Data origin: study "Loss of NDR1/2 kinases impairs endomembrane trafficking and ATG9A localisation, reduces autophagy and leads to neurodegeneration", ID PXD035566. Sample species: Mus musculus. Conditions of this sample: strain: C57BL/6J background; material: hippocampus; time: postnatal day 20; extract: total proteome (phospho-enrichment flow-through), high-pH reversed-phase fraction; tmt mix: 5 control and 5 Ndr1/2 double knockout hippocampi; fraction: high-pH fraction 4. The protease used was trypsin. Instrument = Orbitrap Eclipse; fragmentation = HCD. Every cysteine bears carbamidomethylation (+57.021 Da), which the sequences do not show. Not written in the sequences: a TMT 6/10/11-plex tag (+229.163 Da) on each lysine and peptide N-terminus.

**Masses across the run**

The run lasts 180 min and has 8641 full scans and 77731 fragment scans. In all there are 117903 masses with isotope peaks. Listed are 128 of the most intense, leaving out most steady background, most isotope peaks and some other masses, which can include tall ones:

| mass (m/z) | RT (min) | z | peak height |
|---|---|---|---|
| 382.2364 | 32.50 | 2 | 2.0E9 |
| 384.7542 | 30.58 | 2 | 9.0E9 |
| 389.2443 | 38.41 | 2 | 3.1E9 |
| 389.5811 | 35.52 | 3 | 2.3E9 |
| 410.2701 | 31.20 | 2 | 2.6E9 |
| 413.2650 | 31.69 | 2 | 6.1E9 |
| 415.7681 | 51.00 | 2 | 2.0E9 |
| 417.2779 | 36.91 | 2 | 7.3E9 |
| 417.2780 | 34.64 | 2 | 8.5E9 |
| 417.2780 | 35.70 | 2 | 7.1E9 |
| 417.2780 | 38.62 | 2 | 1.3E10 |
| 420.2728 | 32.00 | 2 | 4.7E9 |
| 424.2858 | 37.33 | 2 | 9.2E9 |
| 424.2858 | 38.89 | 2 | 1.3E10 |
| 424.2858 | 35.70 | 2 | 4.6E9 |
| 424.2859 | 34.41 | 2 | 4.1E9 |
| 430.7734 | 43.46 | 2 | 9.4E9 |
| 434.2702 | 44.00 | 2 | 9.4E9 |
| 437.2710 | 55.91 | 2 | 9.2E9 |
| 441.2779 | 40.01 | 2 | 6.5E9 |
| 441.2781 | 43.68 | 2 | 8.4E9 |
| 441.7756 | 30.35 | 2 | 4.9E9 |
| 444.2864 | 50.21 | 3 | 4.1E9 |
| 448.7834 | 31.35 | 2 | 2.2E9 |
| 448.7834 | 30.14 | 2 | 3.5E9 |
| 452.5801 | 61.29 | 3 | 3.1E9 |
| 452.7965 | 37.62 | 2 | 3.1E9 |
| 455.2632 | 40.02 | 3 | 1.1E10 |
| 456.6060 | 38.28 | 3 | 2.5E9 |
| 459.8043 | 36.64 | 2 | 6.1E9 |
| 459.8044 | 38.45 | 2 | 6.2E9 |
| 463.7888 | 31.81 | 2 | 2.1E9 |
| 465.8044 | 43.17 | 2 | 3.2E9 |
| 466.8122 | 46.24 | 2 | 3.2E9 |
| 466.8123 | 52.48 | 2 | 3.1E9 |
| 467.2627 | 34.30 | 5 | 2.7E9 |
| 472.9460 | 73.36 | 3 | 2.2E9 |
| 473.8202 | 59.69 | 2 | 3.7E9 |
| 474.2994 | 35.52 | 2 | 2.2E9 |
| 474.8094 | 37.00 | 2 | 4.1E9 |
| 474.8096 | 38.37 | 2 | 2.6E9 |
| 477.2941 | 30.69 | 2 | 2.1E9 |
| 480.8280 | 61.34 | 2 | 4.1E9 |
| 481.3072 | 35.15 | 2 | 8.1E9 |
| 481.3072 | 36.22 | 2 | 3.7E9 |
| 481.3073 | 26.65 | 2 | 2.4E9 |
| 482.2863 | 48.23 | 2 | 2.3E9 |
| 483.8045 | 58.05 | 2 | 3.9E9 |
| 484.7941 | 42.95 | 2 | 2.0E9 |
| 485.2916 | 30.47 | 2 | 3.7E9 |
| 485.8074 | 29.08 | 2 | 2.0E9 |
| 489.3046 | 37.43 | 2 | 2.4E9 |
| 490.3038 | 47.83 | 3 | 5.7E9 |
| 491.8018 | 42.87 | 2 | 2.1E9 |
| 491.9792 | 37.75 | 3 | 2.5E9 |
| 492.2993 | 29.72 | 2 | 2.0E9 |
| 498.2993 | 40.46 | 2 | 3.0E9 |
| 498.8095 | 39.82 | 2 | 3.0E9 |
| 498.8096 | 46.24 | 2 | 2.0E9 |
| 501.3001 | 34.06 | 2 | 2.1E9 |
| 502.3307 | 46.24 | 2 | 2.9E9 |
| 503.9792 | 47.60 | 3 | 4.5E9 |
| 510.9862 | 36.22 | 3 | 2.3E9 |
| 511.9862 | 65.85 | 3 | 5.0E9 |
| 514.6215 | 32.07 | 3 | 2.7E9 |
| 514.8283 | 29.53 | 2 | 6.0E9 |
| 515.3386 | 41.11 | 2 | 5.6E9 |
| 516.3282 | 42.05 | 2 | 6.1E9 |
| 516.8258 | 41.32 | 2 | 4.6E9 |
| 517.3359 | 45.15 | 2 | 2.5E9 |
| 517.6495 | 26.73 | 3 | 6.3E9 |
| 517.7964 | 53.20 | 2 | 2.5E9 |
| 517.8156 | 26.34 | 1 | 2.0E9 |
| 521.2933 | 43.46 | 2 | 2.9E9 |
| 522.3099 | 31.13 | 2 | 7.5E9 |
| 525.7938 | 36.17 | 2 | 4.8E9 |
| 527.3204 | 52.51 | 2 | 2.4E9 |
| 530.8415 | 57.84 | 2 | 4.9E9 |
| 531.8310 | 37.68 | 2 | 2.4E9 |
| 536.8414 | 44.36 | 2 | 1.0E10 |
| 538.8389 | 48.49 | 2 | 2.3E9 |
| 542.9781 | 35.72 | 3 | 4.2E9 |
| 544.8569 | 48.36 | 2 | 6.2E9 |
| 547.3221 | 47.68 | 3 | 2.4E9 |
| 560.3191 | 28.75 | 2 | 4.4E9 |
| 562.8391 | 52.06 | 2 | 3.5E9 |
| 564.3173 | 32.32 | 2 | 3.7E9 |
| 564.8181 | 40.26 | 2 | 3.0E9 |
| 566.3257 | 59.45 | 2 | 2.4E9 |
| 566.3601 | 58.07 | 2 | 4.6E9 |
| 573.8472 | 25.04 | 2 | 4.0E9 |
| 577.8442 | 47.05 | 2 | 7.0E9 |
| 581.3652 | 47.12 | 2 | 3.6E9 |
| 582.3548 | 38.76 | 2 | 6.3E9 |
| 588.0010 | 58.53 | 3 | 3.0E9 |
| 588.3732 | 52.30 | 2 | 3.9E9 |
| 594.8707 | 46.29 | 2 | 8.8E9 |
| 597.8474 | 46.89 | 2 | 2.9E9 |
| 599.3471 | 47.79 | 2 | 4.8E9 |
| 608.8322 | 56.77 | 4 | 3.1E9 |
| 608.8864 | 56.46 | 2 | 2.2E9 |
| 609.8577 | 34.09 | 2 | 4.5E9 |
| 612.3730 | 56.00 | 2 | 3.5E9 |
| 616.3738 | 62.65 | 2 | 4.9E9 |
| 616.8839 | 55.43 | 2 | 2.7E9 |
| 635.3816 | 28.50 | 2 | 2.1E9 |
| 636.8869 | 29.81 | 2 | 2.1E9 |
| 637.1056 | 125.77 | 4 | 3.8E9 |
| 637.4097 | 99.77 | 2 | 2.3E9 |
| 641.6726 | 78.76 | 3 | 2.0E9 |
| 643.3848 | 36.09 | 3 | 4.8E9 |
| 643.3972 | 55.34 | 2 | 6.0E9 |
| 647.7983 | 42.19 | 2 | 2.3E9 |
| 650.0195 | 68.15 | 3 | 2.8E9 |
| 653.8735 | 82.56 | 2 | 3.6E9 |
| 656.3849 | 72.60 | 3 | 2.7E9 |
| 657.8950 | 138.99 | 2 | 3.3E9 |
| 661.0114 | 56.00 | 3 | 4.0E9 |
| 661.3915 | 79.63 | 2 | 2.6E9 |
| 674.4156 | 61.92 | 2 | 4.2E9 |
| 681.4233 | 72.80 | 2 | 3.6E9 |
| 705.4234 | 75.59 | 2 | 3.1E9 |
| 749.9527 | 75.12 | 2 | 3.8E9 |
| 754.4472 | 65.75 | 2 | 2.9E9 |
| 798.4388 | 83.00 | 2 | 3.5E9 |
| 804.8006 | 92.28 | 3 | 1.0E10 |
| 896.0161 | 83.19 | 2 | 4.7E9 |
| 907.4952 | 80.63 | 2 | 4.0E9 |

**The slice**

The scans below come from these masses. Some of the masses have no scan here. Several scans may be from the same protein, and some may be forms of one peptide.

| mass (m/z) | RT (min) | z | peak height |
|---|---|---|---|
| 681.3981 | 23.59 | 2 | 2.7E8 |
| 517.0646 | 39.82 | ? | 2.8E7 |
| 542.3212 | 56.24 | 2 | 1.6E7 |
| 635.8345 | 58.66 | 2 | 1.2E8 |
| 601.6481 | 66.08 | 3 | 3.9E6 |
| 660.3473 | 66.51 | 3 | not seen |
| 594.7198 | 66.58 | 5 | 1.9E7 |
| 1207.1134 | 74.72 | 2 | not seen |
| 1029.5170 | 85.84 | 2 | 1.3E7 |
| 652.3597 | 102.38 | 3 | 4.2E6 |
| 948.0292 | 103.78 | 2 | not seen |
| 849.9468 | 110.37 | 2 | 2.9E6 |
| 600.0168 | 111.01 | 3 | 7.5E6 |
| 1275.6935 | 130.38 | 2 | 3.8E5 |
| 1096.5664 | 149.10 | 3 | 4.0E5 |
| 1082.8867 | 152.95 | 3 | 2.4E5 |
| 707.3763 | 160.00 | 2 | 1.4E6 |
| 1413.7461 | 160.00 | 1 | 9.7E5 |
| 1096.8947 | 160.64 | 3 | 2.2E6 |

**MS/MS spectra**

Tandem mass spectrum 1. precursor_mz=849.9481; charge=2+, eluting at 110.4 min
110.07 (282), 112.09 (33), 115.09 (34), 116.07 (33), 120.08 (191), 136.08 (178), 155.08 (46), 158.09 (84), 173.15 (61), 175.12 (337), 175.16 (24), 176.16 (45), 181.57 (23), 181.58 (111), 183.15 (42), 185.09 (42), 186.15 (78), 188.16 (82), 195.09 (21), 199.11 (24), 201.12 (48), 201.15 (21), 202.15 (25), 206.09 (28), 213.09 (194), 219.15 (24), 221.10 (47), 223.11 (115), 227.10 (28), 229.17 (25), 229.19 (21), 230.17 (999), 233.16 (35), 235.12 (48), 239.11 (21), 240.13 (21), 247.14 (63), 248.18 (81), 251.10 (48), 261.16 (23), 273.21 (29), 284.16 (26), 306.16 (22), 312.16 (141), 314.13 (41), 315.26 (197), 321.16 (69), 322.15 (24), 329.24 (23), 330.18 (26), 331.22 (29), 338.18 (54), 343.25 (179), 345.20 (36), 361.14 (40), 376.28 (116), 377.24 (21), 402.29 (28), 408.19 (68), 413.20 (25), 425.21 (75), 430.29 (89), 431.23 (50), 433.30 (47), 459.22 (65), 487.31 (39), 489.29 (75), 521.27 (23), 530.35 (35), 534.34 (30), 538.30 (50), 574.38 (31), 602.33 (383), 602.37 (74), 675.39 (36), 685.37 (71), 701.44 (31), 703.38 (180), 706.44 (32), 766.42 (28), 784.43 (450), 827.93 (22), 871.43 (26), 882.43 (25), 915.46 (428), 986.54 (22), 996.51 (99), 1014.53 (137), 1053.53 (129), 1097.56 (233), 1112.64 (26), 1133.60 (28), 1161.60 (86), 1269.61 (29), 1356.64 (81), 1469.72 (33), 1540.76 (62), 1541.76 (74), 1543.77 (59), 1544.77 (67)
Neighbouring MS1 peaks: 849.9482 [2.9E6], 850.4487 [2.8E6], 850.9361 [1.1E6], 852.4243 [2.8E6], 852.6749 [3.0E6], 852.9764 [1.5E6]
Interpreted peaks:
| m/z | ion |
|---|---|
| 175.12 | y1 |
| 338.18 | y2 |
| 425.21 | y3 |
| 538.30 | y4 |
| 685.37 | y5 |
| 784.43 | y6 |
| 996.51 | y8 |
| 1097.56 | y9 |
| 1269.61 | y11 |
| 1356.64 | y12 |
| 343.25 | b1 |
| 430.29 | b2 |
| 487.31 | b3 |
| 602.33 | b4 |
| 703.38 | b5 |
| 915.46 | b7 |
| 1014.53 | b8 |
| 1161.60 | b9 |
| 158.09 | y1-NH3 |
| 321.16 | y2-NH3 |
| 408.19 | y3-NH3 |
| 521.27 | y4-NH3 |
| 766.42 | y6-H2O |
| 882.43 | y7-NH3 |
| 315.26 | a1 |
| 402.29 | a2 |
| 675.39 | a5 |
| 986.54 | a8 |
| 1133.60 | a9 |
| 185.09 | internal PD-CO |
| 199.11 | internal TP |
| 201.12 | internal IS |
| 213.09 | internal PD |
| 219.15 | internal VF-CO |
| 223.11 | internal SY-CO |
| 233.16 | internal FI-CO |
| 247.14 | internal VF |
| 251.10 | internal SY |
| 261.16 | internal FI |
| 312.16 | internal PDV |
| 314.13 | internal DTP |
| 361.14 | internal SGDT |
| 413.20 | internal TPDV |
| 459.22 | internal PDVF |
| 112.09 | imm(R-NH3) |
| 120.08 | imm(F) |
| 136.08 | imm(Y) |
| 230.17 | intact tag |
Possible peptides:
1) LSGDTPDVFISYR (confidence 99%)
From: NAD(+) hydrolase SARM1 (Sarm1, Q6PDS3)

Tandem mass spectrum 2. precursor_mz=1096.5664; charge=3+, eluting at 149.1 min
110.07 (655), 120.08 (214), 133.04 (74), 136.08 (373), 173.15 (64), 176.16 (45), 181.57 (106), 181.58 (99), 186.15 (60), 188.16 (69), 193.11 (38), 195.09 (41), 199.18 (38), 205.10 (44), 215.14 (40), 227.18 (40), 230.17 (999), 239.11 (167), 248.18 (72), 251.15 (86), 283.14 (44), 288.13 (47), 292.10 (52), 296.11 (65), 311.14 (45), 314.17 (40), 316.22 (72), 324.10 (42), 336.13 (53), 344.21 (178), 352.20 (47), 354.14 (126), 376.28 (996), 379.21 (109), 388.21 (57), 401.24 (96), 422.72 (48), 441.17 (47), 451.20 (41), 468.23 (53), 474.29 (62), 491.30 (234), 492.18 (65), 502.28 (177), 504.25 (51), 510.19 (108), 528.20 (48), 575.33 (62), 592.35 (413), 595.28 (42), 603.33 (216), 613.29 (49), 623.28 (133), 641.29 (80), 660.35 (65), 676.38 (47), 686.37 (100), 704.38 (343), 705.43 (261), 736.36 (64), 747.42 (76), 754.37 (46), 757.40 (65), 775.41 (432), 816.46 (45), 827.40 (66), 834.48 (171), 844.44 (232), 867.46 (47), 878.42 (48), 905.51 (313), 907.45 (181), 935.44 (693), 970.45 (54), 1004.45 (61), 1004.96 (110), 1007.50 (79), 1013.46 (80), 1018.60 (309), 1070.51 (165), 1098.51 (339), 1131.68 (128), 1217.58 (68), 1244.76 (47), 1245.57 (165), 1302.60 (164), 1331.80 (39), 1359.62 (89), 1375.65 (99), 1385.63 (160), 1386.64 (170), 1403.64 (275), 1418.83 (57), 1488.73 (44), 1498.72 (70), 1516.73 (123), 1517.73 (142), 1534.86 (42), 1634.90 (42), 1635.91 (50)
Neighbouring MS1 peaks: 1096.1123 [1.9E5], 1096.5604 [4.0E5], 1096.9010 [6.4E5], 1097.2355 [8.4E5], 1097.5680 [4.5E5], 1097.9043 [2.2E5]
Interpreted peaks:
| m/z | ion |
|---|---|
| 376.28 | y1 |
| 491.30 | y2 |
| 592.35 | y3 |
| 705.43 | y4 |
| 834.48 | y5 |
| 905.51 | y6 |
| 1018.60 | y7 |
| 1131.68 | y8 |
| 1244.76 | y9 |
| 1331.80 | y10 |
| 1418.83 | y11 |
| 1634.90 | y13 |
| 344.21 | b1 |
| 401.24 | b2 |
| 502.28 | b3 |
| 603.33 | b4 |
| 704.38 | b5 |
| 775.41 | b6 |
| 935.44 | b7 |
| 1098.51 | b8 |
| 1245.57 | b9 |
| 1302.60 | b10 |
| 1403.64 | b11 |
| 1516.73 | b12 |
| 827.40 | b13++ |
| 816.46 | y5-H2O |
| 686.37 | b5-H2O |
| 757.40 | b6-H2O |
| 1385.63 | b11-H2O |
| 1498.72 | b12-H2O |
| 1013.46 | b17-H2O++ |
| 316.22 | a1 |
| 474.29 | a3 |
| 575.33 | a4 |
| 676.38 | a5 |
| 747.42 | a6 |
| 907.45 | a7 |
| 1070.51 | a8 |
| 1217.58 | a9 |
| 1375.65 | a11 |
| 1488.73 | a12 |
| 199.18 | internal LI-CO |
| 205.10 | internal FG |
| 215.14 | internal TI |
| 227.18 | internal LI |
| 239.11 | internal HT |
| 251.15 | internal IH |
| 283.14 | internal YF-CO |
| 296.11 | internal CY-CO |
| 311.14 | internal YF |
| 314.17 | internal LAE |
| 324.10 | internal CY |
| 336.13 | internal HTD-H2O |
| 352.20 | internal TIH |
| 354.14 | internal HTD |
| 441.17 | internal HTDS |
| 110.07 | imm(H) |
| 120.08 | imm(F) |
| 133.04 | imm(C(cam)) |
| 136.08 | imm(Y) |
| 230.17 | intact tag |
| 1386.64 | b11-H2O 13C |
| 1517.73 | b12 13C |
| 1635.91 | y13 13C |
Possible peptides:
1) NGTTTACYFGTIHTDSSLILAEITDK (confidence 99%)
From: Guanine deaminase (Gda, Q9R111)

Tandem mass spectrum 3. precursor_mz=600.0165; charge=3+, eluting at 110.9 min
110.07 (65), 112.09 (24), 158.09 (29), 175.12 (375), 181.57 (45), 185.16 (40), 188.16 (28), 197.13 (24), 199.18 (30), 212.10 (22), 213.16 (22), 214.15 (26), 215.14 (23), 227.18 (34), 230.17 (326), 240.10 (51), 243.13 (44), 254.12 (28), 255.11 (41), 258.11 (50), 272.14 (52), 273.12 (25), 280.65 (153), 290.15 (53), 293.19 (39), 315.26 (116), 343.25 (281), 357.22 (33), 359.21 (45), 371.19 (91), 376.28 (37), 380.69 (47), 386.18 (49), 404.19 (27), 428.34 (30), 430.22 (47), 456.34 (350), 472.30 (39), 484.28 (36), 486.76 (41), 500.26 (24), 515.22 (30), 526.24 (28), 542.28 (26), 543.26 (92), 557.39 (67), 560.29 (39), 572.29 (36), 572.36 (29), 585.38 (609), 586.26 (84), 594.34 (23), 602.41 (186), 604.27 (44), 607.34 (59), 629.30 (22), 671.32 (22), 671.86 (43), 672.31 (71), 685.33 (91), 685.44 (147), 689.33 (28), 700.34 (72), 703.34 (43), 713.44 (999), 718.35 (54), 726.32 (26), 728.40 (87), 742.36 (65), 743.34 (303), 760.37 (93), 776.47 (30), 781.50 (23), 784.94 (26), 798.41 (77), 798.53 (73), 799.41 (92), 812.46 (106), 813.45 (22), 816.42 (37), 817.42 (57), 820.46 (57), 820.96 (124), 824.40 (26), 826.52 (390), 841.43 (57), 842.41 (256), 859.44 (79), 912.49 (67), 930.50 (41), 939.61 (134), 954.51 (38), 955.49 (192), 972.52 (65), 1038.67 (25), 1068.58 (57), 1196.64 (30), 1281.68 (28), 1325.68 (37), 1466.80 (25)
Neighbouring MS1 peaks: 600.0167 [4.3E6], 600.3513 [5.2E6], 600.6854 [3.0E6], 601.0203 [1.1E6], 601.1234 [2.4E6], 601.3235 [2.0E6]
Interpreted peaks:
| m/z | ion |
|---|---|
| 175.12 | y1 |
| 290.15 | y2 |
| 560.29 | y4 |
| 280.65 | y4++ |
| 689.33 | y5 |
| 760.37 | y6 |
| 380.69 | y6++ |
| 859.44 | y7 |
| 430.22 | y7++ |
| 972.52 | y8 |
| 486.76 | y8++ |
| 607.34 | y10++ |
| 671.86 | y11++ |
| 728.40 | y12++ |
| 343.25 | b1 |
| 456.34 | b2 |
| 585.38 | b3 |
| 713.44 | b4 |
| 826.52 | b5 |
| 939.61 | b6 |
| 1038.67 | b7 |
| 812.46 | b12++ |
| 158.09 | y1-NH3 |
| 272.14 | y2-H2O |
| 273.12 | y2-NH3 |
| 542.28 | y4-H2O |
| 543.26 | y4-NH3 |
| 671.32 | y5-H2O |
| 672.31 | y5-NH3 |
| 742.36 | y6-H2O |
| 743.34 | y6-NH3 |
| 841.43 | y7-H2O |
| 842.41 | y7-NH3 |
| 954.51 | y8-H2O |
| 955.49 | y8-NH3 |
| 1068.58 | y9-NH3 |
| 1196.64 | y10-NH3 |
| 1325.68 | y11-NH3 |
| 315.26 | a1 |
| 428.34 | a2 |
| 557.39 | a3 |
| 685.44 | a4 |
| 798.53 | a5 |
| 594.34 | p-NH3+++ |
| 185.16 | internal LV-CO |
| 199.18 | internal IL-CO |
| 213.16 | internal LV |
| 215.14 | internal LE-CO |
| 227.18 | internal IL |
| 240.10 | internal EQ-H2O |
| 243.13 | internal LE |
| 258.11 | internal EQ |
| 371.19 | internal LEQ |
| 386.18 | internal NRD |
| 484.28 | internal LEQI |
| 515.22 | internal ENRD |
| 112.09 | imm(R-NH3) |
| 230.17 | intact tag |
Possible peptides:
1) LLEQILVAENRDR (confidence 99%)
From: NAD(+) hydrolase SARM1 (Sarm1, Q6PDS3)

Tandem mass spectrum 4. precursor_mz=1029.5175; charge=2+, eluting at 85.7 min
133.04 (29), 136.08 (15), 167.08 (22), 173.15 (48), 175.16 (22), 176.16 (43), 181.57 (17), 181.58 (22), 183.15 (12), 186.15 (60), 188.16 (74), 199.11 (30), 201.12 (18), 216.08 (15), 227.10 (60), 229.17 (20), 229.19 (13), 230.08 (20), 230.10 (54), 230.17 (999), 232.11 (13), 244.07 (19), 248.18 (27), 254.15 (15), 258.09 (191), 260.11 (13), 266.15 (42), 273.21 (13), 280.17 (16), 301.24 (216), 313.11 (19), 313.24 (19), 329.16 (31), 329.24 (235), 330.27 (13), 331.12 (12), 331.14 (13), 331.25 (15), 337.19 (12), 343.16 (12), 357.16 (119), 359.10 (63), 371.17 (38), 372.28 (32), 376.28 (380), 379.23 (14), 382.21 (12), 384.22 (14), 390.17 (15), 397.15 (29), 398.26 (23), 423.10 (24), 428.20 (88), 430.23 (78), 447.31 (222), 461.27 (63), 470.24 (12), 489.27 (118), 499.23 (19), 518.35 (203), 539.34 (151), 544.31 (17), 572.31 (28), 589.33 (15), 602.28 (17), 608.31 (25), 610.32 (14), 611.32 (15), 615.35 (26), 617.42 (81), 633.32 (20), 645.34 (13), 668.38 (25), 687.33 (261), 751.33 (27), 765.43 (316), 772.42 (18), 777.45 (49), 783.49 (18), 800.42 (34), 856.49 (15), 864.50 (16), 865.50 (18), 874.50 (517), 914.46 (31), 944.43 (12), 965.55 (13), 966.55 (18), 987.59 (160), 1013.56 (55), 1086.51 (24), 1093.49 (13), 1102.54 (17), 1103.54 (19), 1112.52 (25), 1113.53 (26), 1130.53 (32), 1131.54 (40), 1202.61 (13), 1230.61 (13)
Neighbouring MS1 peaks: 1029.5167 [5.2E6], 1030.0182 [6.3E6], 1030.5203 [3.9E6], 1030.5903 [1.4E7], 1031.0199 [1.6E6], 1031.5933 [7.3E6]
Interpreted peaks:
| m/z | ion |
|---|---|
| 376.28 | y1 |
| 539.34 | y2 |
| 668.38 | y3 |
| 765.43 | y4 |
| 864.50 | y5 |
| 965.55 | y6 |
| 329.24 | b1 |
| 489.27 | b2 |
| 751.33 | b4 |
| 1093.49 | b7 |
| 572.31 | b3-CH4SO |
| 687.33 | b4-CH4SO |
| 800.42 | b5-CH4SO |
| 914.46 | b6-CH4SO |
| 1130.53 | b8-CH4SO |
| 301.24 | a1 |
| 461.27 | a2 |
| 608.31 | a3 |
| 313.11 | internal NDT-H2O |
| 331.12 | internal NDT |
| 343.16 | internal DLN |
| 390.17 | internal PEY |
| 423.10 | internal CM[Oxidation]D |
| 133.04 | imm(C(cam)) |
| 136.08 | imm(Y) |
| 230.17 | intact tag |
| 1131.54 | b8-CH4SO 13C |
Possible peptides:
1) VCM[Oxidation]DLNDTVPEYK (confidence 99%)
From: Guanine deaminase (Gda, Q9R111)

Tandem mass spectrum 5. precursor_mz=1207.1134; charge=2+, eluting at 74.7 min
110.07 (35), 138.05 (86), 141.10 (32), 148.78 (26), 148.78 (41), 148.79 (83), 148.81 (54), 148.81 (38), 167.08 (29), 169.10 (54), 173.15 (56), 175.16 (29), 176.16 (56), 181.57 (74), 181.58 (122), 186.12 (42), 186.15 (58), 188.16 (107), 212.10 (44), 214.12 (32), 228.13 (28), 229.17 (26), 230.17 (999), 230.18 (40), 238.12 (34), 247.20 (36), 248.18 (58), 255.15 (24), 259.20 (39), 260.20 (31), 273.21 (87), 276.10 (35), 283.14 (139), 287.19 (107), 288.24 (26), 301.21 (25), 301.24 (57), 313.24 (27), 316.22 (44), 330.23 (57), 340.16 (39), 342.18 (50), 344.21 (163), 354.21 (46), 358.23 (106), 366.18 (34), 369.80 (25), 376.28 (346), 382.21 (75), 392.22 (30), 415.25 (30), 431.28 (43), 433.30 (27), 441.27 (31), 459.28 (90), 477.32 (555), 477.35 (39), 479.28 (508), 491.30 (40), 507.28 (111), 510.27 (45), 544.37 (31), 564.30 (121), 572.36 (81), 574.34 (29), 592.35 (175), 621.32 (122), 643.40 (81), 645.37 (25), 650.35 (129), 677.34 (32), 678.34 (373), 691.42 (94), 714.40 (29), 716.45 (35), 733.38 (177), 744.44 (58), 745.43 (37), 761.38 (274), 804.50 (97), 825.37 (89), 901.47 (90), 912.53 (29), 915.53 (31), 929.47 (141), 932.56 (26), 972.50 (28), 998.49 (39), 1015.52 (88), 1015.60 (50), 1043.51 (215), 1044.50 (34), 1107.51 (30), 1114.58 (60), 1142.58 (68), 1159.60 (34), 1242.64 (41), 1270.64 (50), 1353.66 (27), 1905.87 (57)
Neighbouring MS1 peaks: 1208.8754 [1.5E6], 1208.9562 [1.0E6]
Interpreted peaks:
| m/z | ion |
|---|---|
| 376.28 | y1 |
| 477.32 | y2 |
| 592.35 | y3 |
| 691.42 | y4 |
| 804.50 | y5 |
| 932.56 | y6 |
| 287.19 | b1 |
| 344.21 | b2 |
| 507.28 | b3 |
| 564.30 | b4 |
| 621.32 | b5 |
| 678.34 | b6 |
| 825.37 | b7 |
| 1107.51 | b10 |
| 574.34 | y3-H2O |
| 915.53 | y6-NH3 |
| 1015.60 | y7-CH4SO |
| 761.38 | b7-CH4SO |
| 929.47 | b9-CH4SO |
| 1043.51 | b10-CH4SO |
| 1142.58 | b11-CH4SO |
| 1270.64 | b12-CH4SO |
| 259.20 | a1 |
| 316.22 | a2 |
| 479.28 | a3 |
| 650.35 | a6 |
| 283.14 | internal PAN |
| 342.18 | internal NVQ |
| 382.21 | internal PANV |
| 510.27 | internal PANVQ |
| 230.17 | intact tag |
Possible peptides:
1) GGYGGGM[Oxidation]PANVQM[Oxidation]QLVDTK (confidence 99%)
From: CDC42 small effector protein 2 (Cdc42se2, Q8BGH7)

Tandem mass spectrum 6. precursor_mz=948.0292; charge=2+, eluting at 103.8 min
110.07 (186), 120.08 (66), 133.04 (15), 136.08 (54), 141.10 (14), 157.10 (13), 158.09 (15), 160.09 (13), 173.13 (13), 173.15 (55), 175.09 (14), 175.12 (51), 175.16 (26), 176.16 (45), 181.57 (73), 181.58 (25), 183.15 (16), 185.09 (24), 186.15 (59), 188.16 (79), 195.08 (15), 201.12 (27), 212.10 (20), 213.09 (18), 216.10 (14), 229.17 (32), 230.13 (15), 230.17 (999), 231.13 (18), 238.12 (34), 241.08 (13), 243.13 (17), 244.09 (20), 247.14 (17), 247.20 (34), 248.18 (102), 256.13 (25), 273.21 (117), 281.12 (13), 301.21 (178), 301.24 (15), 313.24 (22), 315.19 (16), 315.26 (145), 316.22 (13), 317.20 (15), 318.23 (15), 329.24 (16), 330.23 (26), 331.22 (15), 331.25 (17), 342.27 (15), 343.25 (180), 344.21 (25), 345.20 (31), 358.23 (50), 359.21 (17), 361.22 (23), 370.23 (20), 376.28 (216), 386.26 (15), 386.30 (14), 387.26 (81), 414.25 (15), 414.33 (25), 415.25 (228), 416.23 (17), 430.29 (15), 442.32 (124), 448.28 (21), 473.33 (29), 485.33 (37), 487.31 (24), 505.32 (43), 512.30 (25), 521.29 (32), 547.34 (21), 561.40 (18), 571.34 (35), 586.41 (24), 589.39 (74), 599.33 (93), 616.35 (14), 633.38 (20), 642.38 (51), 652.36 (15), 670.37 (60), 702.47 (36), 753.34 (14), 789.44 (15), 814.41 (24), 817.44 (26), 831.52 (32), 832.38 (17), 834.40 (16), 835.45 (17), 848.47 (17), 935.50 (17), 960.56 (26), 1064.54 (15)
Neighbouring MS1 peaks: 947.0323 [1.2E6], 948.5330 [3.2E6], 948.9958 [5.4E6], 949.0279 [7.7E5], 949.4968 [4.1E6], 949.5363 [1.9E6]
Interpreted peaks:
| m/z | ion |
|---|---|
| 376.28 | y1 |
| 505.32 | y2 |
| 633.38 | y3 |
| 848.47 | y5 |
| 935.50 | y6 |
| 1064.54 | y7 |
| 343.25 | b1 |
| 442.32 | b2 |
| 589.39 | b3 |
| 702.47 | b4 |
| 831.52 | b5 |
| 960.56 | b6 |
| 487.31 | y2-H2O |
| 616.35 | y3-NH3 |
| 315.26 | a1 |
| 414.33 | a2 |
| 561.40 | a3 |
| 120.08 | imm(F) |
| 230.17 | intact tag |
Possible peptides:
1) IVFLEESSQQEK (confidence 99%)
From: Guanine deaminase (Gda, Q9R111)

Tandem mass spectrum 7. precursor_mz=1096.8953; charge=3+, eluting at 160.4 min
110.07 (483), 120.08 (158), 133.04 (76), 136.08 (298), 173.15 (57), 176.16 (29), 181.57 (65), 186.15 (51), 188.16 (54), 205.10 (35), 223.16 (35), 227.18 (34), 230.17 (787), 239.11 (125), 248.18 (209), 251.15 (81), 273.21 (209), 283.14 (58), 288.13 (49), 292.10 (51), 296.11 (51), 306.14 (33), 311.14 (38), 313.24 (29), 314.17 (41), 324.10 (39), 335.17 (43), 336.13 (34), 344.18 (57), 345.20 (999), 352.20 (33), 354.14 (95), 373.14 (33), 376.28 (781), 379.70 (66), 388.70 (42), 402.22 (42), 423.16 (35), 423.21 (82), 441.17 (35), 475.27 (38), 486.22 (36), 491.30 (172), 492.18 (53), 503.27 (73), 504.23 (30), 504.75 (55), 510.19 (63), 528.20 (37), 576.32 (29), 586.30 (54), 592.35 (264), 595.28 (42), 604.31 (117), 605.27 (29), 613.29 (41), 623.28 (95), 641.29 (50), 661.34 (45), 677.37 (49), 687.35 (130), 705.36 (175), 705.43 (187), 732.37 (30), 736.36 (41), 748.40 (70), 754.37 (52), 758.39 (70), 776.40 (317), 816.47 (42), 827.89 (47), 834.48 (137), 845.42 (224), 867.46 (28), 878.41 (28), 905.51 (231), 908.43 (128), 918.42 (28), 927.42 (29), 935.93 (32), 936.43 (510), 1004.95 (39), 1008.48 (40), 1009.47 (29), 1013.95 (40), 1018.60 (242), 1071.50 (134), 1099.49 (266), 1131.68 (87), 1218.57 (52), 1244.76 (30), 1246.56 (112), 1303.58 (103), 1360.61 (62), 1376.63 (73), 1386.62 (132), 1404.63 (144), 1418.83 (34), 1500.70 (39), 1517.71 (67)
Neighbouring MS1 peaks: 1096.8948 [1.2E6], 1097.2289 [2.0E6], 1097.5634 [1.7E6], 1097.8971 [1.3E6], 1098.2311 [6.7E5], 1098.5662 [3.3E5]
Compared with scan 2, this peptide measures about 0.99 Da heavier. The peaks in common include scan 2's y3, y4, y5, y6, y7, y8, y9 and y11. Moved by the same mass: scan 2's b1 to 345.20, b2 to 402.22, b3 to 503.27, b4 to 604.31, b5 to 705.36.
Interpreted peaks:
| m/z | ion |
|---|---|
| 376.28 | y1 |
| 491.30 | y2 |
| 592.35 | y3 |
| 705.43 | y4 |
| 834.48 | y5 |
| 905.51 | y6 |
| 1018.60 | y7 |
| 1131.68 | y8 |
| 1244.76 | y9 |
| 1418.83 | y11 |
| 345.20 | b1 |
| 402.22 | b2 |
| 503.27 | b3 |
| 604.31 | b4 |
| 705.36 | b5 |
| 776.40 | b6 |
| 936.43 | b7 |
| 1099.49 | b8 |
| 1246.56 | b9 |
| 1303.58 | b10 |
| 1404.63 | b11 |
| 1517.71 | b12 |
| 827.89 | b13++ |
| 878.41 | b14++ |
| 935.93 | b15++ |
| 816.47 | y5-H2O |
| 586.30 | b4-H2O |
| 687.35 | b5-H2O |
| 758.39 | b6-H2O |
| 918.42 | b7-H2O |
| 1386.62 | b11-H2O |
| 927.42 | b15-NH3++ |
| 1013.95 | b17-H2O++ |
| 475.27 | a3 |
| 576.32 | a4 |
| 677.37 | a5 |
| 748.40 | a6 |
| 908.43 | a7 |
| 1071.50 | a8 |
| 1218.57 | a9 |
| 1376.63 | a11 |
| 205.10 | internal FG |
| 223.16 | internal IH-CO |
| 227.18 | internal LI |
| 239.11 | internal HT |
| 251.15 | internal IH |
| 283.14 | internal YF-CO |
| 288.13 | internal FGT-H2O |
| 296.11 | internal CY-CO |
| 306.14 | internal FGT |
| 311.14 | internal YF |
| 314.17 | internal LAE |
| 324.10 | internal CY |
| 336.13 | internal HTD-H2O |
| 344.18 | internal EIT |
| 352.20 | internal TIH |
| 354.14 | internal HTD |
| 441.17 | internal HTDS |
| 110.07 | imm(H) |
| 120.08 | imm(F) |
| 133.04 | imm(C(cam)) |
| 136.08 | imm(Y) |
| 230.17 | intact tag |
Possible peptides:
1) N[Deamidated]GTTTACYFGTIHTDSSLILAEITDK (confidence 99%)
From: Guanine deaminase (Gda, Q9R111)

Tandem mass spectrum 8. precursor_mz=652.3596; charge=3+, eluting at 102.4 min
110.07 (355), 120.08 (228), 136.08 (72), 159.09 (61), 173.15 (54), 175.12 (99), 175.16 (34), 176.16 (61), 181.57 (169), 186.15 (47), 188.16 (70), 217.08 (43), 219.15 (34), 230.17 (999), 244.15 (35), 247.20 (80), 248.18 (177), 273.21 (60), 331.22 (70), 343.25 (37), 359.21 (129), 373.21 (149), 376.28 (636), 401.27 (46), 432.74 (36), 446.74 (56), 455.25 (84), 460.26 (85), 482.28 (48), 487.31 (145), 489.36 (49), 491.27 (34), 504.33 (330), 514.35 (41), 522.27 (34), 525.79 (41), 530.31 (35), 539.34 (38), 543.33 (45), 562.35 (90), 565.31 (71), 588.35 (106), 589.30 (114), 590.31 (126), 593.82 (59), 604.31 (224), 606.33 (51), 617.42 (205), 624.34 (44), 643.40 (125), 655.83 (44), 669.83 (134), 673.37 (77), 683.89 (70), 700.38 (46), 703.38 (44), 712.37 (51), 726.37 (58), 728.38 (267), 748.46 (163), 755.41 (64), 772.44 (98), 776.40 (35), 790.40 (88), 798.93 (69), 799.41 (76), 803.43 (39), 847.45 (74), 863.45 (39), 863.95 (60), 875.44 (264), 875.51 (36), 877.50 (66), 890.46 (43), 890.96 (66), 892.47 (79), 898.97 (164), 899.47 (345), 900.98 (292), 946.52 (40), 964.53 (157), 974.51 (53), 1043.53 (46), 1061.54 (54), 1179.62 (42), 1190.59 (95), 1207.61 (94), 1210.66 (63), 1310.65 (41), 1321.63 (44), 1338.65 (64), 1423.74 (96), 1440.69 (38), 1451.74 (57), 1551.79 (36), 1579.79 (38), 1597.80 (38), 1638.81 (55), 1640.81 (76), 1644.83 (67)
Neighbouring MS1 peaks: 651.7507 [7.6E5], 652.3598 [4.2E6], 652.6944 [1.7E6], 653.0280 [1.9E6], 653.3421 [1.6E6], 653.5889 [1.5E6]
Interpreted peaks:
| m/z | ion |
|---|---|
| 376.28 | y1 |
| 504.33 | y2 |
| 617.42 | y3 |
| 748.46 | y4 |
| 877.50 | y5 |
| 964.53 | y6 |
| 1210.66 | y8 |
| 683.89 | y9++ |
| 798.93 | y11++ |
| 359.21 | b1 |
| 460.26 | b2 |
| 589.30 | b3 |
| 373.21 | b4++ |
| 892.47 | b5 |
| 446.74 | b5++ |
| 1207.61 | b8 |
| 604.31 | b8++ |
| 1338.65 | b9 |
| 669.83 | b9++ |
| 1451.74 | b10 |
| 726.37 | b10++ |
| 1579.79 | b11 |
| 790.40 | b11++ |
| 487.31 | y2-NH3 |
| 946.52 | y6-H2O |
| 728.38 | b4-NH3 |
| 875.44 | b5-NH3 |
| 974.51 | b6-NH3 |
| 1061.54 | b7-NH3 |
| 1190.59 | b8-NH3 |
| 1321.63 | b9-NH3 |
| 331.22 | a1 |
| 1179.62 | a8 |
| 1310.65 | a9 |
| 1423.74 | a10 |
| 1551.79 | a11 |
| 217.08 | internal SE |
| 120.08 | imm(F) |
| 230.17 | intact tag |
Possible peptides:
1) ETERFVSEMLQK (confidence 99%)
From: Guanine deaminase (Gda, Q9R111)

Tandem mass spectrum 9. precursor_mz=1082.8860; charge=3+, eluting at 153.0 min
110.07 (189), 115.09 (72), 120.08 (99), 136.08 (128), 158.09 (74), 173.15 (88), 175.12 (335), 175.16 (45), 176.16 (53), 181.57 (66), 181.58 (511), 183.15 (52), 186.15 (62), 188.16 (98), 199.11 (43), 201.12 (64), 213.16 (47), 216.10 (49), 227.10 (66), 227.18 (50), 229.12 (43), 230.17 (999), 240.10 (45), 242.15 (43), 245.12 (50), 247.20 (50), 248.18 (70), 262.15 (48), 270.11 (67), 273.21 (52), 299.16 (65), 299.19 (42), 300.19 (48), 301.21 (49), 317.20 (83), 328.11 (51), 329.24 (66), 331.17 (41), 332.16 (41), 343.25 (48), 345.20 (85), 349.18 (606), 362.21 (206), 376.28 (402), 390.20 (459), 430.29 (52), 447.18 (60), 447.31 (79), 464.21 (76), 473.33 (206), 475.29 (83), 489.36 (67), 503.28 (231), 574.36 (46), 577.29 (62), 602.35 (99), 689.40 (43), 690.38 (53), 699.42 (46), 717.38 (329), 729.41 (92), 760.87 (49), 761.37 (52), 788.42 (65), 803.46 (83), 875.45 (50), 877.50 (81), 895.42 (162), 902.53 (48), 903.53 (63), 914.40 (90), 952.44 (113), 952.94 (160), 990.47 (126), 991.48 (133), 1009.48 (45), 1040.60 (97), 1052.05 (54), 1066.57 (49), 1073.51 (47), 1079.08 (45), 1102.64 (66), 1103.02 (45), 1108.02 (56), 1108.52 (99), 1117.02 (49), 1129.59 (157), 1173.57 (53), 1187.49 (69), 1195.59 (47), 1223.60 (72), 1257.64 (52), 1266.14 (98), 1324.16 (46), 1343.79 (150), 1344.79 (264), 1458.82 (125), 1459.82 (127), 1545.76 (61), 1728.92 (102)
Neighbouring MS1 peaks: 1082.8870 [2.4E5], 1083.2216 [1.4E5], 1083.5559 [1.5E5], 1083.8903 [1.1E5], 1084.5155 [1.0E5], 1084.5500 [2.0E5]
Interpreted peaks:
| m/z | ion |
|---|---|
| 175.12 | y1 |
| 262.15 | y2 |
| 349.18 | y3 |
| 464.21 | y4 |
| 577.29 | y5 |
| 690.38 | y6 |
| 803.46 | y7 |
| 902.53 | y8 |
| 1102.64 | y10 |
| 1343.79 | y12 |
| 1458.82 | y13 |
| 390.20 | b1 |
| 503.28 | b2 |
| 602.35 | b3 |
| 717.38 | b4 |
| 788.42 | b5 |
| 875.45 | b6 |
| 990.47 | b7 |
| 952.44 | b16++ |
| 158.09 | y1-NH3 |
| 245.12 | y2-NH3 |
| 331.17 | y3-H2O |
| 332.16 | y3-NH3 |
| 447.18 | y4-NH3 |
| 1073.51 | b8-H2O |
| 1108.02 | b19-NH3++ |
| 362.21 | a1 |
| 475.29 | a2 |
| 574.36 | a3 |
| 270.11 | internal GPD |
| 300.19 | internal SLV |
| 328.11 | internal PDD |
| 230.17 | intact tag |
| 952.94 | b16++ 13C |
| 991.48 | b7 13C |
| 1108.52 | b19-NH3++ 13C |
| 1459.82 | y13 13C |
Possible peptides:
1) CLVDASDTSQGRGPDDLQSLVLLLDSSR (confidence 99%)
From: NAD(+) hydrolase SARM1 (Sarm1, Q6PDS3)

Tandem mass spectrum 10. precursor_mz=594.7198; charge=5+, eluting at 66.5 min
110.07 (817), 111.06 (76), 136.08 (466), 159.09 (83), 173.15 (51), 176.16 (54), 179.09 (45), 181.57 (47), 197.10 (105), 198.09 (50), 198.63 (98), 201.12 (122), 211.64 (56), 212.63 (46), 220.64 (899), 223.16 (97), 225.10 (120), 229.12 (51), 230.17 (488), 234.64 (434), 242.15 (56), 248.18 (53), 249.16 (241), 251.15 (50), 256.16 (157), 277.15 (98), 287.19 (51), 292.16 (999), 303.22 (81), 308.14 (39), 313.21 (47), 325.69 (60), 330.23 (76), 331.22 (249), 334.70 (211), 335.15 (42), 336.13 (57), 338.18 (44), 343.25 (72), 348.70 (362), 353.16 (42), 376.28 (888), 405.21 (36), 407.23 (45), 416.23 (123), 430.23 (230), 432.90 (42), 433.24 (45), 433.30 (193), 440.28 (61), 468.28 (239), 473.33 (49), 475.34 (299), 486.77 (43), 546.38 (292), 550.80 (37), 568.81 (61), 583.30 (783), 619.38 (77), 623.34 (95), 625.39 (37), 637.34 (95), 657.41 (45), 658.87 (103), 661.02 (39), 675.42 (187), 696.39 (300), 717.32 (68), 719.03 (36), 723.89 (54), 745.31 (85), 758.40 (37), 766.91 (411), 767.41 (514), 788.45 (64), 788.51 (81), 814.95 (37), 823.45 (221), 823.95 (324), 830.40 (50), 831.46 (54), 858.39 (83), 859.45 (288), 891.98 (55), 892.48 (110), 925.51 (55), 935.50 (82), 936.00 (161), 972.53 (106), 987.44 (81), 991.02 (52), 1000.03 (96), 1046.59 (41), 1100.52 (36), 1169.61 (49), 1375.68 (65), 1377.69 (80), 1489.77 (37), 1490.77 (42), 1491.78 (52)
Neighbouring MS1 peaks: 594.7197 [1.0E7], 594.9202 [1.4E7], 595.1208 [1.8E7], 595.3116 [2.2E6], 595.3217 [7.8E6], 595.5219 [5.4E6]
Interpreted peaks:
| m/z | ion |
|---|---|
| 376.28 | y1 |
| 475.34 | y2 |
| 546.38 | y3 |
| 675.42 | y4 |
| 788.51 | y5 |
| 1046.59 | y7 |
| 658.87 | y9++ |
| 766.91 | y11++ |
| 823.45 | y12++ |
| 891.98 | y13++ |
| 935.50 | y14++ |
| 331.22 | b1 |
| 468.28 | b2 |
| 234.64 | b2++ |
| 583.30 | b3 |
| 292.16 | b3++ |
| 696.39 | b4 |
| 348.70 | b4++ |
| 859.45 | b5 |
| 430.23 | b5++ |
| 972.53 | b6 |
| 486.77 | b6++ |
| 550.80 | b7++ |
| 657.41 | y4-H2O |
| 814.95 | y12-NH3++ |
| 991.02 | y15-NH3++ |
| 1169.61 | b8-H2O |
| 303.22 | a1 |
| 440.28 | a2 |
| 831.46 | a5 |
| 197.10 | internal SH-CO |
| 201.12 | internal IS |
| 223.16 | internal HI-CO |
| 225.10 | internal SH |
| 229.12 | internal DL |
| 242.15 | internal IQ |
| 249.16 | internal LY-CO |
| 251.15 | internal HI |
| 277.15 | internal LY |
| 335.15 | internal QSH-H2O |
| 338.18 | internal SHI |
| 353.16 | internal QSH |
| 405.21 | internal YIQ |
| 110.07 | imm(H) |
| 136.08 | imm(Y) |
| 230.17 | intact tag |
| 767.41 | y11++ 13C |
| 823.95 | y12++ 13C |
| 892.48 | y13++ 13C |
| 936.00 | y14++ 13C |
Possible peptides:
1) THDLYIQSHISENREEIEAVK (confidence 99%)
From: Guanine deaminase (Gda, Q9R111)

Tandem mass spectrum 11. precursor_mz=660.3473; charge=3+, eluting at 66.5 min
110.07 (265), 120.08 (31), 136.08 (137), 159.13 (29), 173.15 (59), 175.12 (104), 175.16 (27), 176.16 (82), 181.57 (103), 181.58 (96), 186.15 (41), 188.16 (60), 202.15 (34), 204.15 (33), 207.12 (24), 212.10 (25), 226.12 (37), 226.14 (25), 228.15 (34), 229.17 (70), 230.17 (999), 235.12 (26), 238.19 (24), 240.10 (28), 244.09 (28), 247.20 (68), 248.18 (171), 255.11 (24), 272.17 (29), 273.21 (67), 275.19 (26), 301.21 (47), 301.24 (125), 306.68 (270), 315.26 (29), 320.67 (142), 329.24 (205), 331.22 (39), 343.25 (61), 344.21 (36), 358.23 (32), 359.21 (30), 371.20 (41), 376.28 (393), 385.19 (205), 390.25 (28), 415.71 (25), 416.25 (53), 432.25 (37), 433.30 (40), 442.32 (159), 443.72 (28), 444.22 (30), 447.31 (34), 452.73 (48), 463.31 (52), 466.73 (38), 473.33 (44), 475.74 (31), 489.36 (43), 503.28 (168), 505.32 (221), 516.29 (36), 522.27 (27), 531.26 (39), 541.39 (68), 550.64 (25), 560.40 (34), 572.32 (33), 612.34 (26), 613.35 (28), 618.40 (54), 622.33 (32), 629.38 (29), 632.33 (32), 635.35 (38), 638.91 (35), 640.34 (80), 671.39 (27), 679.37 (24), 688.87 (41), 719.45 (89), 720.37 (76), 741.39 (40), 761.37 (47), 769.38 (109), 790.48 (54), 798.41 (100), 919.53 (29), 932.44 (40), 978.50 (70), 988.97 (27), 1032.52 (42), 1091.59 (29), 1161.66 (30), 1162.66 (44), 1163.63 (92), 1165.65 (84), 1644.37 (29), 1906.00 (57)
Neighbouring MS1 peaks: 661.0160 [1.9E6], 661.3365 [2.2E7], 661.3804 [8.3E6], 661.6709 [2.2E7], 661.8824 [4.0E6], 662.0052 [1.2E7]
Interpreted peaks:
| m/z | ion |
|---|---|
| 376.28 | y1 |
| 505.32 | y2 |
| 618.40 | y3 |
| 719.45 | y4 |
| 790.48 | y5 |
| 919.53 | y6 |
| 416.25 | b1 |
| 503.28 | b2 |
| 640.34 | b3 |
| 320.67 | b3++ |
| 769.38 | b4 |
| 385.19 | b4++ |
| 932.44 | b5 |
| 466.73 | b5++ |
| 622.33 | b3-H2O |
| 612.34 | a3 |
| 741.39 | a4 |
| 110.07 | imm(H) |
| 136.08 | imm(Y) |
| 230.17 | intact tag |
Possible peptides:
1) WSHEYQEATIEK (confidence 99%)
From: NAD(+) hydrolase SARM1 (Sarm1, Q6PDS3)
Probably mixed in: FTQDTQPHYIYSPR, charge 3, m/z 661.34; its peaks: y1 175.12, y2 272.17, y4 522.27, y5 635.35, y6 798.41, y8 1032.52

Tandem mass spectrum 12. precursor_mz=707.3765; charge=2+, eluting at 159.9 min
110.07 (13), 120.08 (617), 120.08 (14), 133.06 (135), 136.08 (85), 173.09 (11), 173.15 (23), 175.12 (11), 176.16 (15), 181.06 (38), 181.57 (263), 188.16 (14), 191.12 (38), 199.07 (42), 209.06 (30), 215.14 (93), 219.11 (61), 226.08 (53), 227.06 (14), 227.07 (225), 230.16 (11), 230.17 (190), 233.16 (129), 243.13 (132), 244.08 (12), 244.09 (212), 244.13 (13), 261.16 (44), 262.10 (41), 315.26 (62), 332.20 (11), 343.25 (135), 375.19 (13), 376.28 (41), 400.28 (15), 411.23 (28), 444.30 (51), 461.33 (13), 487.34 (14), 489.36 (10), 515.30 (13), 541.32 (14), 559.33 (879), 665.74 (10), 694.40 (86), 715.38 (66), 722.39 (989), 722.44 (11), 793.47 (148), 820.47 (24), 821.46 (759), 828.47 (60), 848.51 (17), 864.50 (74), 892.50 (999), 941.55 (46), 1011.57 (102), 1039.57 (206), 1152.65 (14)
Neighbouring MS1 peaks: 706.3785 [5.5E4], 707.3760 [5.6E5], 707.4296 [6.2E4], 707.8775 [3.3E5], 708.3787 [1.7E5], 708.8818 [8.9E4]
Interpreted peaks:
| m/z | ion |
|---|---|
| 133.06 | y1 |
| 262.10 | y2 |
| 375.19 | y3 |
| 343.25 | b1 |
| 444.30 | b2 |
| 559.33 | b3 |
| 722.39 | b4 |
| 821.46 | b5 |
| 892.50 | b6 |
| 1039.57 | b7 |
| 1152.65 | b8 |
| 244.09 | y2-H2O |
| 541.32 | b3-H2O |
| 315.26 | a1 |
| 694.40 | a4 |
| 793.47 | a5 |
| 864.50 | a6 |
| 1011.57 | a7 |
| 191.12 | internal AF-CO |
| 215.14 | internal LE-CO |
| 219.11 | internal AF |
| 233.16 | internal FL-CO |
| 243.13 | internal LE |
| 261.16 | internal FL |
| 332.20 | internal AFL |
| 120.08 | imm(F) |
| 136.08 | imm(Y) |
| 230.17 | intact tag |
Possible peptides:
1) LTDYVAFLEN (confidence 99%)
From: COP9 signalosome complex subunit 8 (Cops8, Q8VBV7)

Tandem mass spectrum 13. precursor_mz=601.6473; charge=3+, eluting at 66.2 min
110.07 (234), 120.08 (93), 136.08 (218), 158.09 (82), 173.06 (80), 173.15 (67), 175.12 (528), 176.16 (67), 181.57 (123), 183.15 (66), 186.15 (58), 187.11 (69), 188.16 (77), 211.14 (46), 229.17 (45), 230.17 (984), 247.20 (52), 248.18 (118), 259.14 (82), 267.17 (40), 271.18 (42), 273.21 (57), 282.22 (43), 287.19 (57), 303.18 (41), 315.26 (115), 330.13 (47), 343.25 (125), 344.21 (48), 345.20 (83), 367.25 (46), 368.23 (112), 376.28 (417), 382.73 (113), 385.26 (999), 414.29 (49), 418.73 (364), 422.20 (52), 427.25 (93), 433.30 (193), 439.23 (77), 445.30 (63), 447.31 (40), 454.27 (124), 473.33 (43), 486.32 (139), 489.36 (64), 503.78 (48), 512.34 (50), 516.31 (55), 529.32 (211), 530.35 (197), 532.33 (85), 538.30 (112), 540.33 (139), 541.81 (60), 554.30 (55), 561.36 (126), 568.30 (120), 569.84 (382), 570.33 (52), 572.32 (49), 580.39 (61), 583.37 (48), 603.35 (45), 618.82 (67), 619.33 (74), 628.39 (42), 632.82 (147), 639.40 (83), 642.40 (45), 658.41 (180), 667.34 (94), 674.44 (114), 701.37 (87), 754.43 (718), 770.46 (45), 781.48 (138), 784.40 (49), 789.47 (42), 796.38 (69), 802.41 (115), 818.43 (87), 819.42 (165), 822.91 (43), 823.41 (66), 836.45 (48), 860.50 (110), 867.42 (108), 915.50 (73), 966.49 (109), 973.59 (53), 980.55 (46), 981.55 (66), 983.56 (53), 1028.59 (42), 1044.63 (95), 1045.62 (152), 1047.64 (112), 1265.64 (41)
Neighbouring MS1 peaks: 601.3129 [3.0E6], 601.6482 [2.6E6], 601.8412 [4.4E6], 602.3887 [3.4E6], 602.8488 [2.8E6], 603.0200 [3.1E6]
Interpreted peaks:
| m/z | ion |
|---|---|
| 175.12 | y1 |
| 439.23 | y3 |
| 538.30 | y4 |
| 667.34 | y5 |
| 796.38 | y6 |
| 867.42 | y7 |
| 966.49 | y8 |
| 267.17 | b2++ |
| 836.45 | b5 |
| 418.73 | b5++ |
| 503.78 | b7++ |
| 568.30 | b8++ |
| 632.82 | b9++ |
| 158.09 | y1-NH3 |
| 259.14 | y2-NH3 |
| 422.20 | y3-NH3 |
| 516.31 | b2-NH3 |
| 603.35 | b3-NH3 |
| 818.43 | b5-H2O |
| 819.42 | b5-NH3 |
| 330.13 | internal AEE |
| 120.08 | imm(F) |
| 136.08 | imm(Y) |
| 230.17 | intact tag |
Possible peptides:
1) FRSTDVAEEVYTR isolated at M+1 (confidence 99%)
From: Guanine deaminase (Gda, Q9R111)

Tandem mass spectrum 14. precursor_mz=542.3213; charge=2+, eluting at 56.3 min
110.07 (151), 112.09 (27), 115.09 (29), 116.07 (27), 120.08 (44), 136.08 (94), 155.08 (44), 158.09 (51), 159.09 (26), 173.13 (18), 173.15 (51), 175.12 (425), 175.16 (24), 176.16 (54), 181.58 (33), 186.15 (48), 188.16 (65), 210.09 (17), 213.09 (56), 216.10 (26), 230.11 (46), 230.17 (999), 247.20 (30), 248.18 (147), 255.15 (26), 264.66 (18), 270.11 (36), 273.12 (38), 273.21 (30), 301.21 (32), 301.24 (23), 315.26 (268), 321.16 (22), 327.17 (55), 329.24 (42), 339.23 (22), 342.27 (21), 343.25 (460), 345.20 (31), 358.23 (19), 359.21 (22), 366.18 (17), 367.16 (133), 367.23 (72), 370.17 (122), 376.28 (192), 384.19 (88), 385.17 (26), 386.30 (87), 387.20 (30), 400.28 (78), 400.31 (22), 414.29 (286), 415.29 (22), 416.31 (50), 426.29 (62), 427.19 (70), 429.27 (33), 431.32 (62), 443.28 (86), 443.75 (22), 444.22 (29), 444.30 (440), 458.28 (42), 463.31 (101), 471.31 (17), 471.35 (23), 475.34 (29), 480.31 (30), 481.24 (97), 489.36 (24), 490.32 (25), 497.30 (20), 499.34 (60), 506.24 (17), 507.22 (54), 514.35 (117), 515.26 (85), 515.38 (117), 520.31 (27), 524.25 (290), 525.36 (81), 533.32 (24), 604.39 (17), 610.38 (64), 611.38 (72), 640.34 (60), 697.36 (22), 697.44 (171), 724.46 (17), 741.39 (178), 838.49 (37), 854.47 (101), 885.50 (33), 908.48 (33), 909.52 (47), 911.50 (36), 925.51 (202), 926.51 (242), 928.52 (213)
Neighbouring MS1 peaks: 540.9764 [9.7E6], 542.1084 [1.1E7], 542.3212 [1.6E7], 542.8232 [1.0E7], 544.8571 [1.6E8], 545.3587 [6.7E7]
Interpreted peaks:
| m/z | ion |
|---|---|
| 175.12 | y1 |
| 387.20 | y3 |
| 444.22 | y4 |
| 640.34 | y6 |
| 741.39 | y7 |
| 343.25 | b1 |
| 444.30 | b2 |
| 697.44 | b5 |
| 909.52 | b7 |
| 158.09 | y1-NH3 |
| 273.12 | y2-NH3 |
| 370.17 | y3-NH3 |
| 427.19 | y4-NH3 |
| 524.25 | y5-NH3 |
| 426.29 | b2-H2O |
| 525.36 | b3-H2O |
| 315.26 | a1 |
| 416.31 | a2 |
| 515.38 | a3 |
| 533.32 | p-H2O++ |
| 270.11 | internal GPD |
| 367.16 | internal PGPD |
| 112.09 | imm(R-NH3) |
| 230.17 | intact tag |
Possible peptides:
1) LTVPGPDR (confidence 95%)
From: NAD(+) hydrolase SARM1 (Sarm1, Q6PDS3)

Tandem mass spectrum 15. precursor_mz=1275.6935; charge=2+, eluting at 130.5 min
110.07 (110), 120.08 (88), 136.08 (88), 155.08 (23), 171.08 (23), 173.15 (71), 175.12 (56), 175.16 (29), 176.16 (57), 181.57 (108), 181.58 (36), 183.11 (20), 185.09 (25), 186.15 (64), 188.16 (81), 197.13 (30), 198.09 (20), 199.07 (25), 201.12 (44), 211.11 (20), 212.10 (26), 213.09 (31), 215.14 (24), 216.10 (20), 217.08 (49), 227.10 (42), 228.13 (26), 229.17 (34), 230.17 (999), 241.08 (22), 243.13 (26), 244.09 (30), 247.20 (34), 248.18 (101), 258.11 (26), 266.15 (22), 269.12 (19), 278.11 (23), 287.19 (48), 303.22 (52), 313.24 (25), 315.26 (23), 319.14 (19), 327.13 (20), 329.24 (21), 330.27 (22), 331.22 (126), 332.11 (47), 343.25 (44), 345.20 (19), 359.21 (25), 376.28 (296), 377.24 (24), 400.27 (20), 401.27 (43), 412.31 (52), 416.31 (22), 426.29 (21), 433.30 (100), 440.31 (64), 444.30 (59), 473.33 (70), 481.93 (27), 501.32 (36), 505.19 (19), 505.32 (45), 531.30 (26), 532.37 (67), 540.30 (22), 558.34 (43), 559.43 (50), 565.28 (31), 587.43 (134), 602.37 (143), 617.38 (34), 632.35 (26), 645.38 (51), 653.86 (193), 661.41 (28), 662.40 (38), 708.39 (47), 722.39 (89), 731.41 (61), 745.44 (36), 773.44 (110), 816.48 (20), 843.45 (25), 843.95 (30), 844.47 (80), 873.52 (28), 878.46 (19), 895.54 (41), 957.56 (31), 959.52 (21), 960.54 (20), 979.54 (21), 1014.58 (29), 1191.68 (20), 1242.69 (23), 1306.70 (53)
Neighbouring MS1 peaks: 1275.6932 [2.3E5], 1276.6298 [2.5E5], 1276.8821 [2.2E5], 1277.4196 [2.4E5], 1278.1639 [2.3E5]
Interpreted peaks:
| m/z | ion |
|---|---|
| 376.28 | y1 |
| 433.30 | y2 |
| 532.37 | y3 |
| 661.41 | y4 |
| 979.54 | y7 |
| 331.22 | b1 |
| 444.30 | b2 |
| 501.32 | b3 |
| 558.34 | b4 |
| 645.38 | b5 |
| 773.44 | b6 |
| 844.47 | b7 |
| 957.56 | b8 |
| 1014.58 | b9 |
| 1242.69 | b11 |
| 426.29 | b2-H2O |
| 303.22 | a1 |
| 416.31 | a2 |
| 473.33 | a3 |
| 617.38 | a5 |
| 745.44 | a6 |
| 816.48 | a7 |
| 228.13 | internal LGG |
| 319.14 | internal GNF |
| 332.11 | internal DSE |
| 120.08 | imm(F) |
| 230.17 | intact tag |
Possible peptides:
1) TLGGSQALGLDSEIGNFEVGK (confidence 99%)
From: Guanine deaminase (Gda, Q9R111)

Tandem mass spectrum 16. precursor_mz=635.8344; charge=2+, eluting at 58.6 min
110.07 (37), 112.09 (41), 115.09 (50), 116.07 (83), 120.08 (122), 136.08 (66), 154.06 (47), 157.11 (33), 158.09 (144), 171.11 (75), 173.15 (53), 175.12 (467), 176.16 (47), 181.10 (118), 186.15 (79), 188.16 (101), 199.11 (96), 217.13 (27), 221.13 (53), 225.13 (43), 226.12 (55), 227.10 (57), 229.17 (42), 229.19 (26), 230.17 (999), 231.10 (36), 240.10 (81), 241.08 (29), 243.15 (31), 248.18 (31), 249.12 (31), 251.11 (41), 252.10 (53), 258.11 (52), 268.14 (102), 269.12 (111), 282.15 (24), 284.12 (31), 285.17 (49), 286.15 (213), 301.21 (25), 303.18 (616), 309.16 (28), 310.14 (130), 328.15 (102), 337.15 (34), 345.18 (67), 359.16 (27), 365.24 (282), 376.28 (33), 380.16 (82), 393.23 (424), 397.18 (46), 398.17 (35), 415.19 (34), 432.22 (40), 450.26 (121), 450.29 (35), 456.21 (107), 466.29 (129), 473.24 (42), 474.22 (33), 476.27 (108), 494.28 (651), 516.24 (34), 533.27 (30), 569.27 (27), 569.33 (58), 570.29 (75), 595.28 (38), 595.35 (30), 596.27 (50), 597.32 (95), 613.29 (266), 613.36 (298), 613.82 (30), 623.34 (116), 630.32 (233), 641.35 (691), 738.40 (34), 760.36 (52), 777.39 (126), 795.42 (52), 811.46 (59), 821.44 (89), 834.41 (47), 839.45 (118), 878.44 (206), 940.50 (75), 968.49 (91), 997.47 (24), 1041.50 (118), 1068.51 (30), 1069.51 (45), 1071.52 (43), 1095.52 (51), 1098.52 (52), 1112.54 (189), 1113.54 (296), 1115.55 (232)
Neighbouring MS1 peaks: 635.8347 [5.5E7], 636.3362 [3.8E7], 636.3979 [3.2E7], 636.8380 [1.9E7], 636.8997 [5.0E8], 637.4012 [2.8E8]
Interpreted peaks:
| m/z | ion |
|---|---|
| 175.12 | y1 |
| 303.18 | y2 |
| 432.22 | y3 |
| 533.27 | y4 |
| 630.32 | y5 |
| 777.39 | y6 |
| 878.44 | y7 |
| 393.23 | b1 |
| 494.28 | b2 |
| 641.35 | b3 |
| 738.40 | b4 |
| 839.45 | b5 |
| 968.49 | b6 |
| 157.11 | y1-H2O |
| 158.09 | y1-NH3 |
| 285.17 | y2-H2O |
| 286.15 | y2-NH3 |
| 415.19 | y3-NH3 |
| 516.24 | y4-NH3 |
| 613.29 | y5-NH3 |
| 760.36 | y6-NH3 |
| 476.27 | b2-H2O |
| 623.34 | b3-H2O |
| 821.44 | b5-H2O |
| 365.24 | a1 |
| 466.29 | a2 |
| 613.36 | a3 |
| 811.46 | a5 |
| 940.50 | a6 |
| 171.11 | internal PT-CO |
| 181.10 | internal PT-H2O |
| 199.11 | internal PT |
| 221.13 | internal TF-CO |
| 231.10 | internal TE |
| 240.10 | internal EQ-H2O |
| 249.12 | internal TF |
| 258.11 | internal EQ |
| 310.14 | internal PTE-H2O |
| 328.15 | internal PTE |
| 359.16 | internal TEQ |
| 456.21 | internal PTEQ |
| 112.09 | imm(R-NH3) |
| 120.08 | imm(F) |
| 136.08 | imm(Y) |
| 230.17 | intact tag |
Possible peptides:
1) YTFPTEQR (confidence 99%)
From: Guanine deaminase (Gda, Q9R111)

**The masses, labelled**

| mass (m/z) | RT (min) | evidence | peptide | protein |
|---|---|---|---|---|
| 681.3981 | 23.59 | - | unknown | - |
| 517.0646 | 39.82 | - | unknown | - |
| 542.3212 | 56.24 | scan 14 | LTVPGPDR | Sarm1 |
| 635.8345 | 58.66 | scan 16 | YTFPTEQR | Gda |
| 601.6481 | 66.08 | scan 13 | FRSTDVAEEVYTR isolated at M+1 | Gda |
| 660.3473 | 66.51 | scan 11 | WSHEYQEATIEK | Sarm1 |
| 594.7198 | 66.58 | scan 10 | THDLYIQSHISENREEIEAVK | Gda |
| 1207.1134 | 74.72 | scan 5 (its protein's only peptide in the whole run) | GGYGGGM[Oxidation]PANVQM[Oxidation]QLVDTK | Cdc42se2 (rests on one peptide) |
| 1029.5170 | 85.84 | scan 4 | VCM[Oxidation]DLNDTVPEYK | Gda |
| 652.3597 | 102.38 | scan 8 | ETERFVSEMLQK | Gda |
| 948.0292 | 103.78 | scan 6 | IVFLEESSQQEK | Gda |
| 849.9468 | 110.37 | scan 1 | LSGDTPDVFISYR | Sarm1 |
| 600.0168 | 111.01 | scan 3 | LLEQILVAENRDR | Sarm1 |
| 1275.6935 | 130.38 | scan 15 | TLGGSQALGLDSEIGNFEVGK | Gda |
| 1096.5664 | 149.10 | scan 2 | NGTTTACYFGTIHTDSSLILAEITDK | Gda |
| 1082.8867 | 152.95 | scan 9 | CLVDASDTSQGRGPDDLQSLVLLLDSSR | Sarm1 |
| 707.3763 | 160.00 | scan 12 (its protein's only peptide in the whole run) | LTDYVAFLEN | Cops8 (rests on one peptide) |
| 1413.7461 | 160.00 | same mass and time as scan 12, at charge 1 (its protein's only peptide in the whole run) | LTDYVAFLEN | Cops8 (rests on one peptide) |
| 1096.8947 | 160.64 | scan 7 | N[Deamidated]GTTTACYFGTIHTDSSLILAEITDK | Gda |

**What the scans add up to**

- Scans 1, 3, 9, 11 and 14: 5 peptides of NAD(+) hydrolase SARM1 (Sarm1, Q6PDS3). These scans cover residues 28-35, 147-159, 311-338, 557-569 and 683-694 of its 724 residues.
- Scans 2, 4, 6, 7, 8, 10, 13, 15 and 16: 8 peptides of Guanine deaminase (Gda, Q9R111). These scans cover residues 42-53, 106-126, 134-159, 169-181, 190-201, 232-252 and 373-393 of its 454 residues.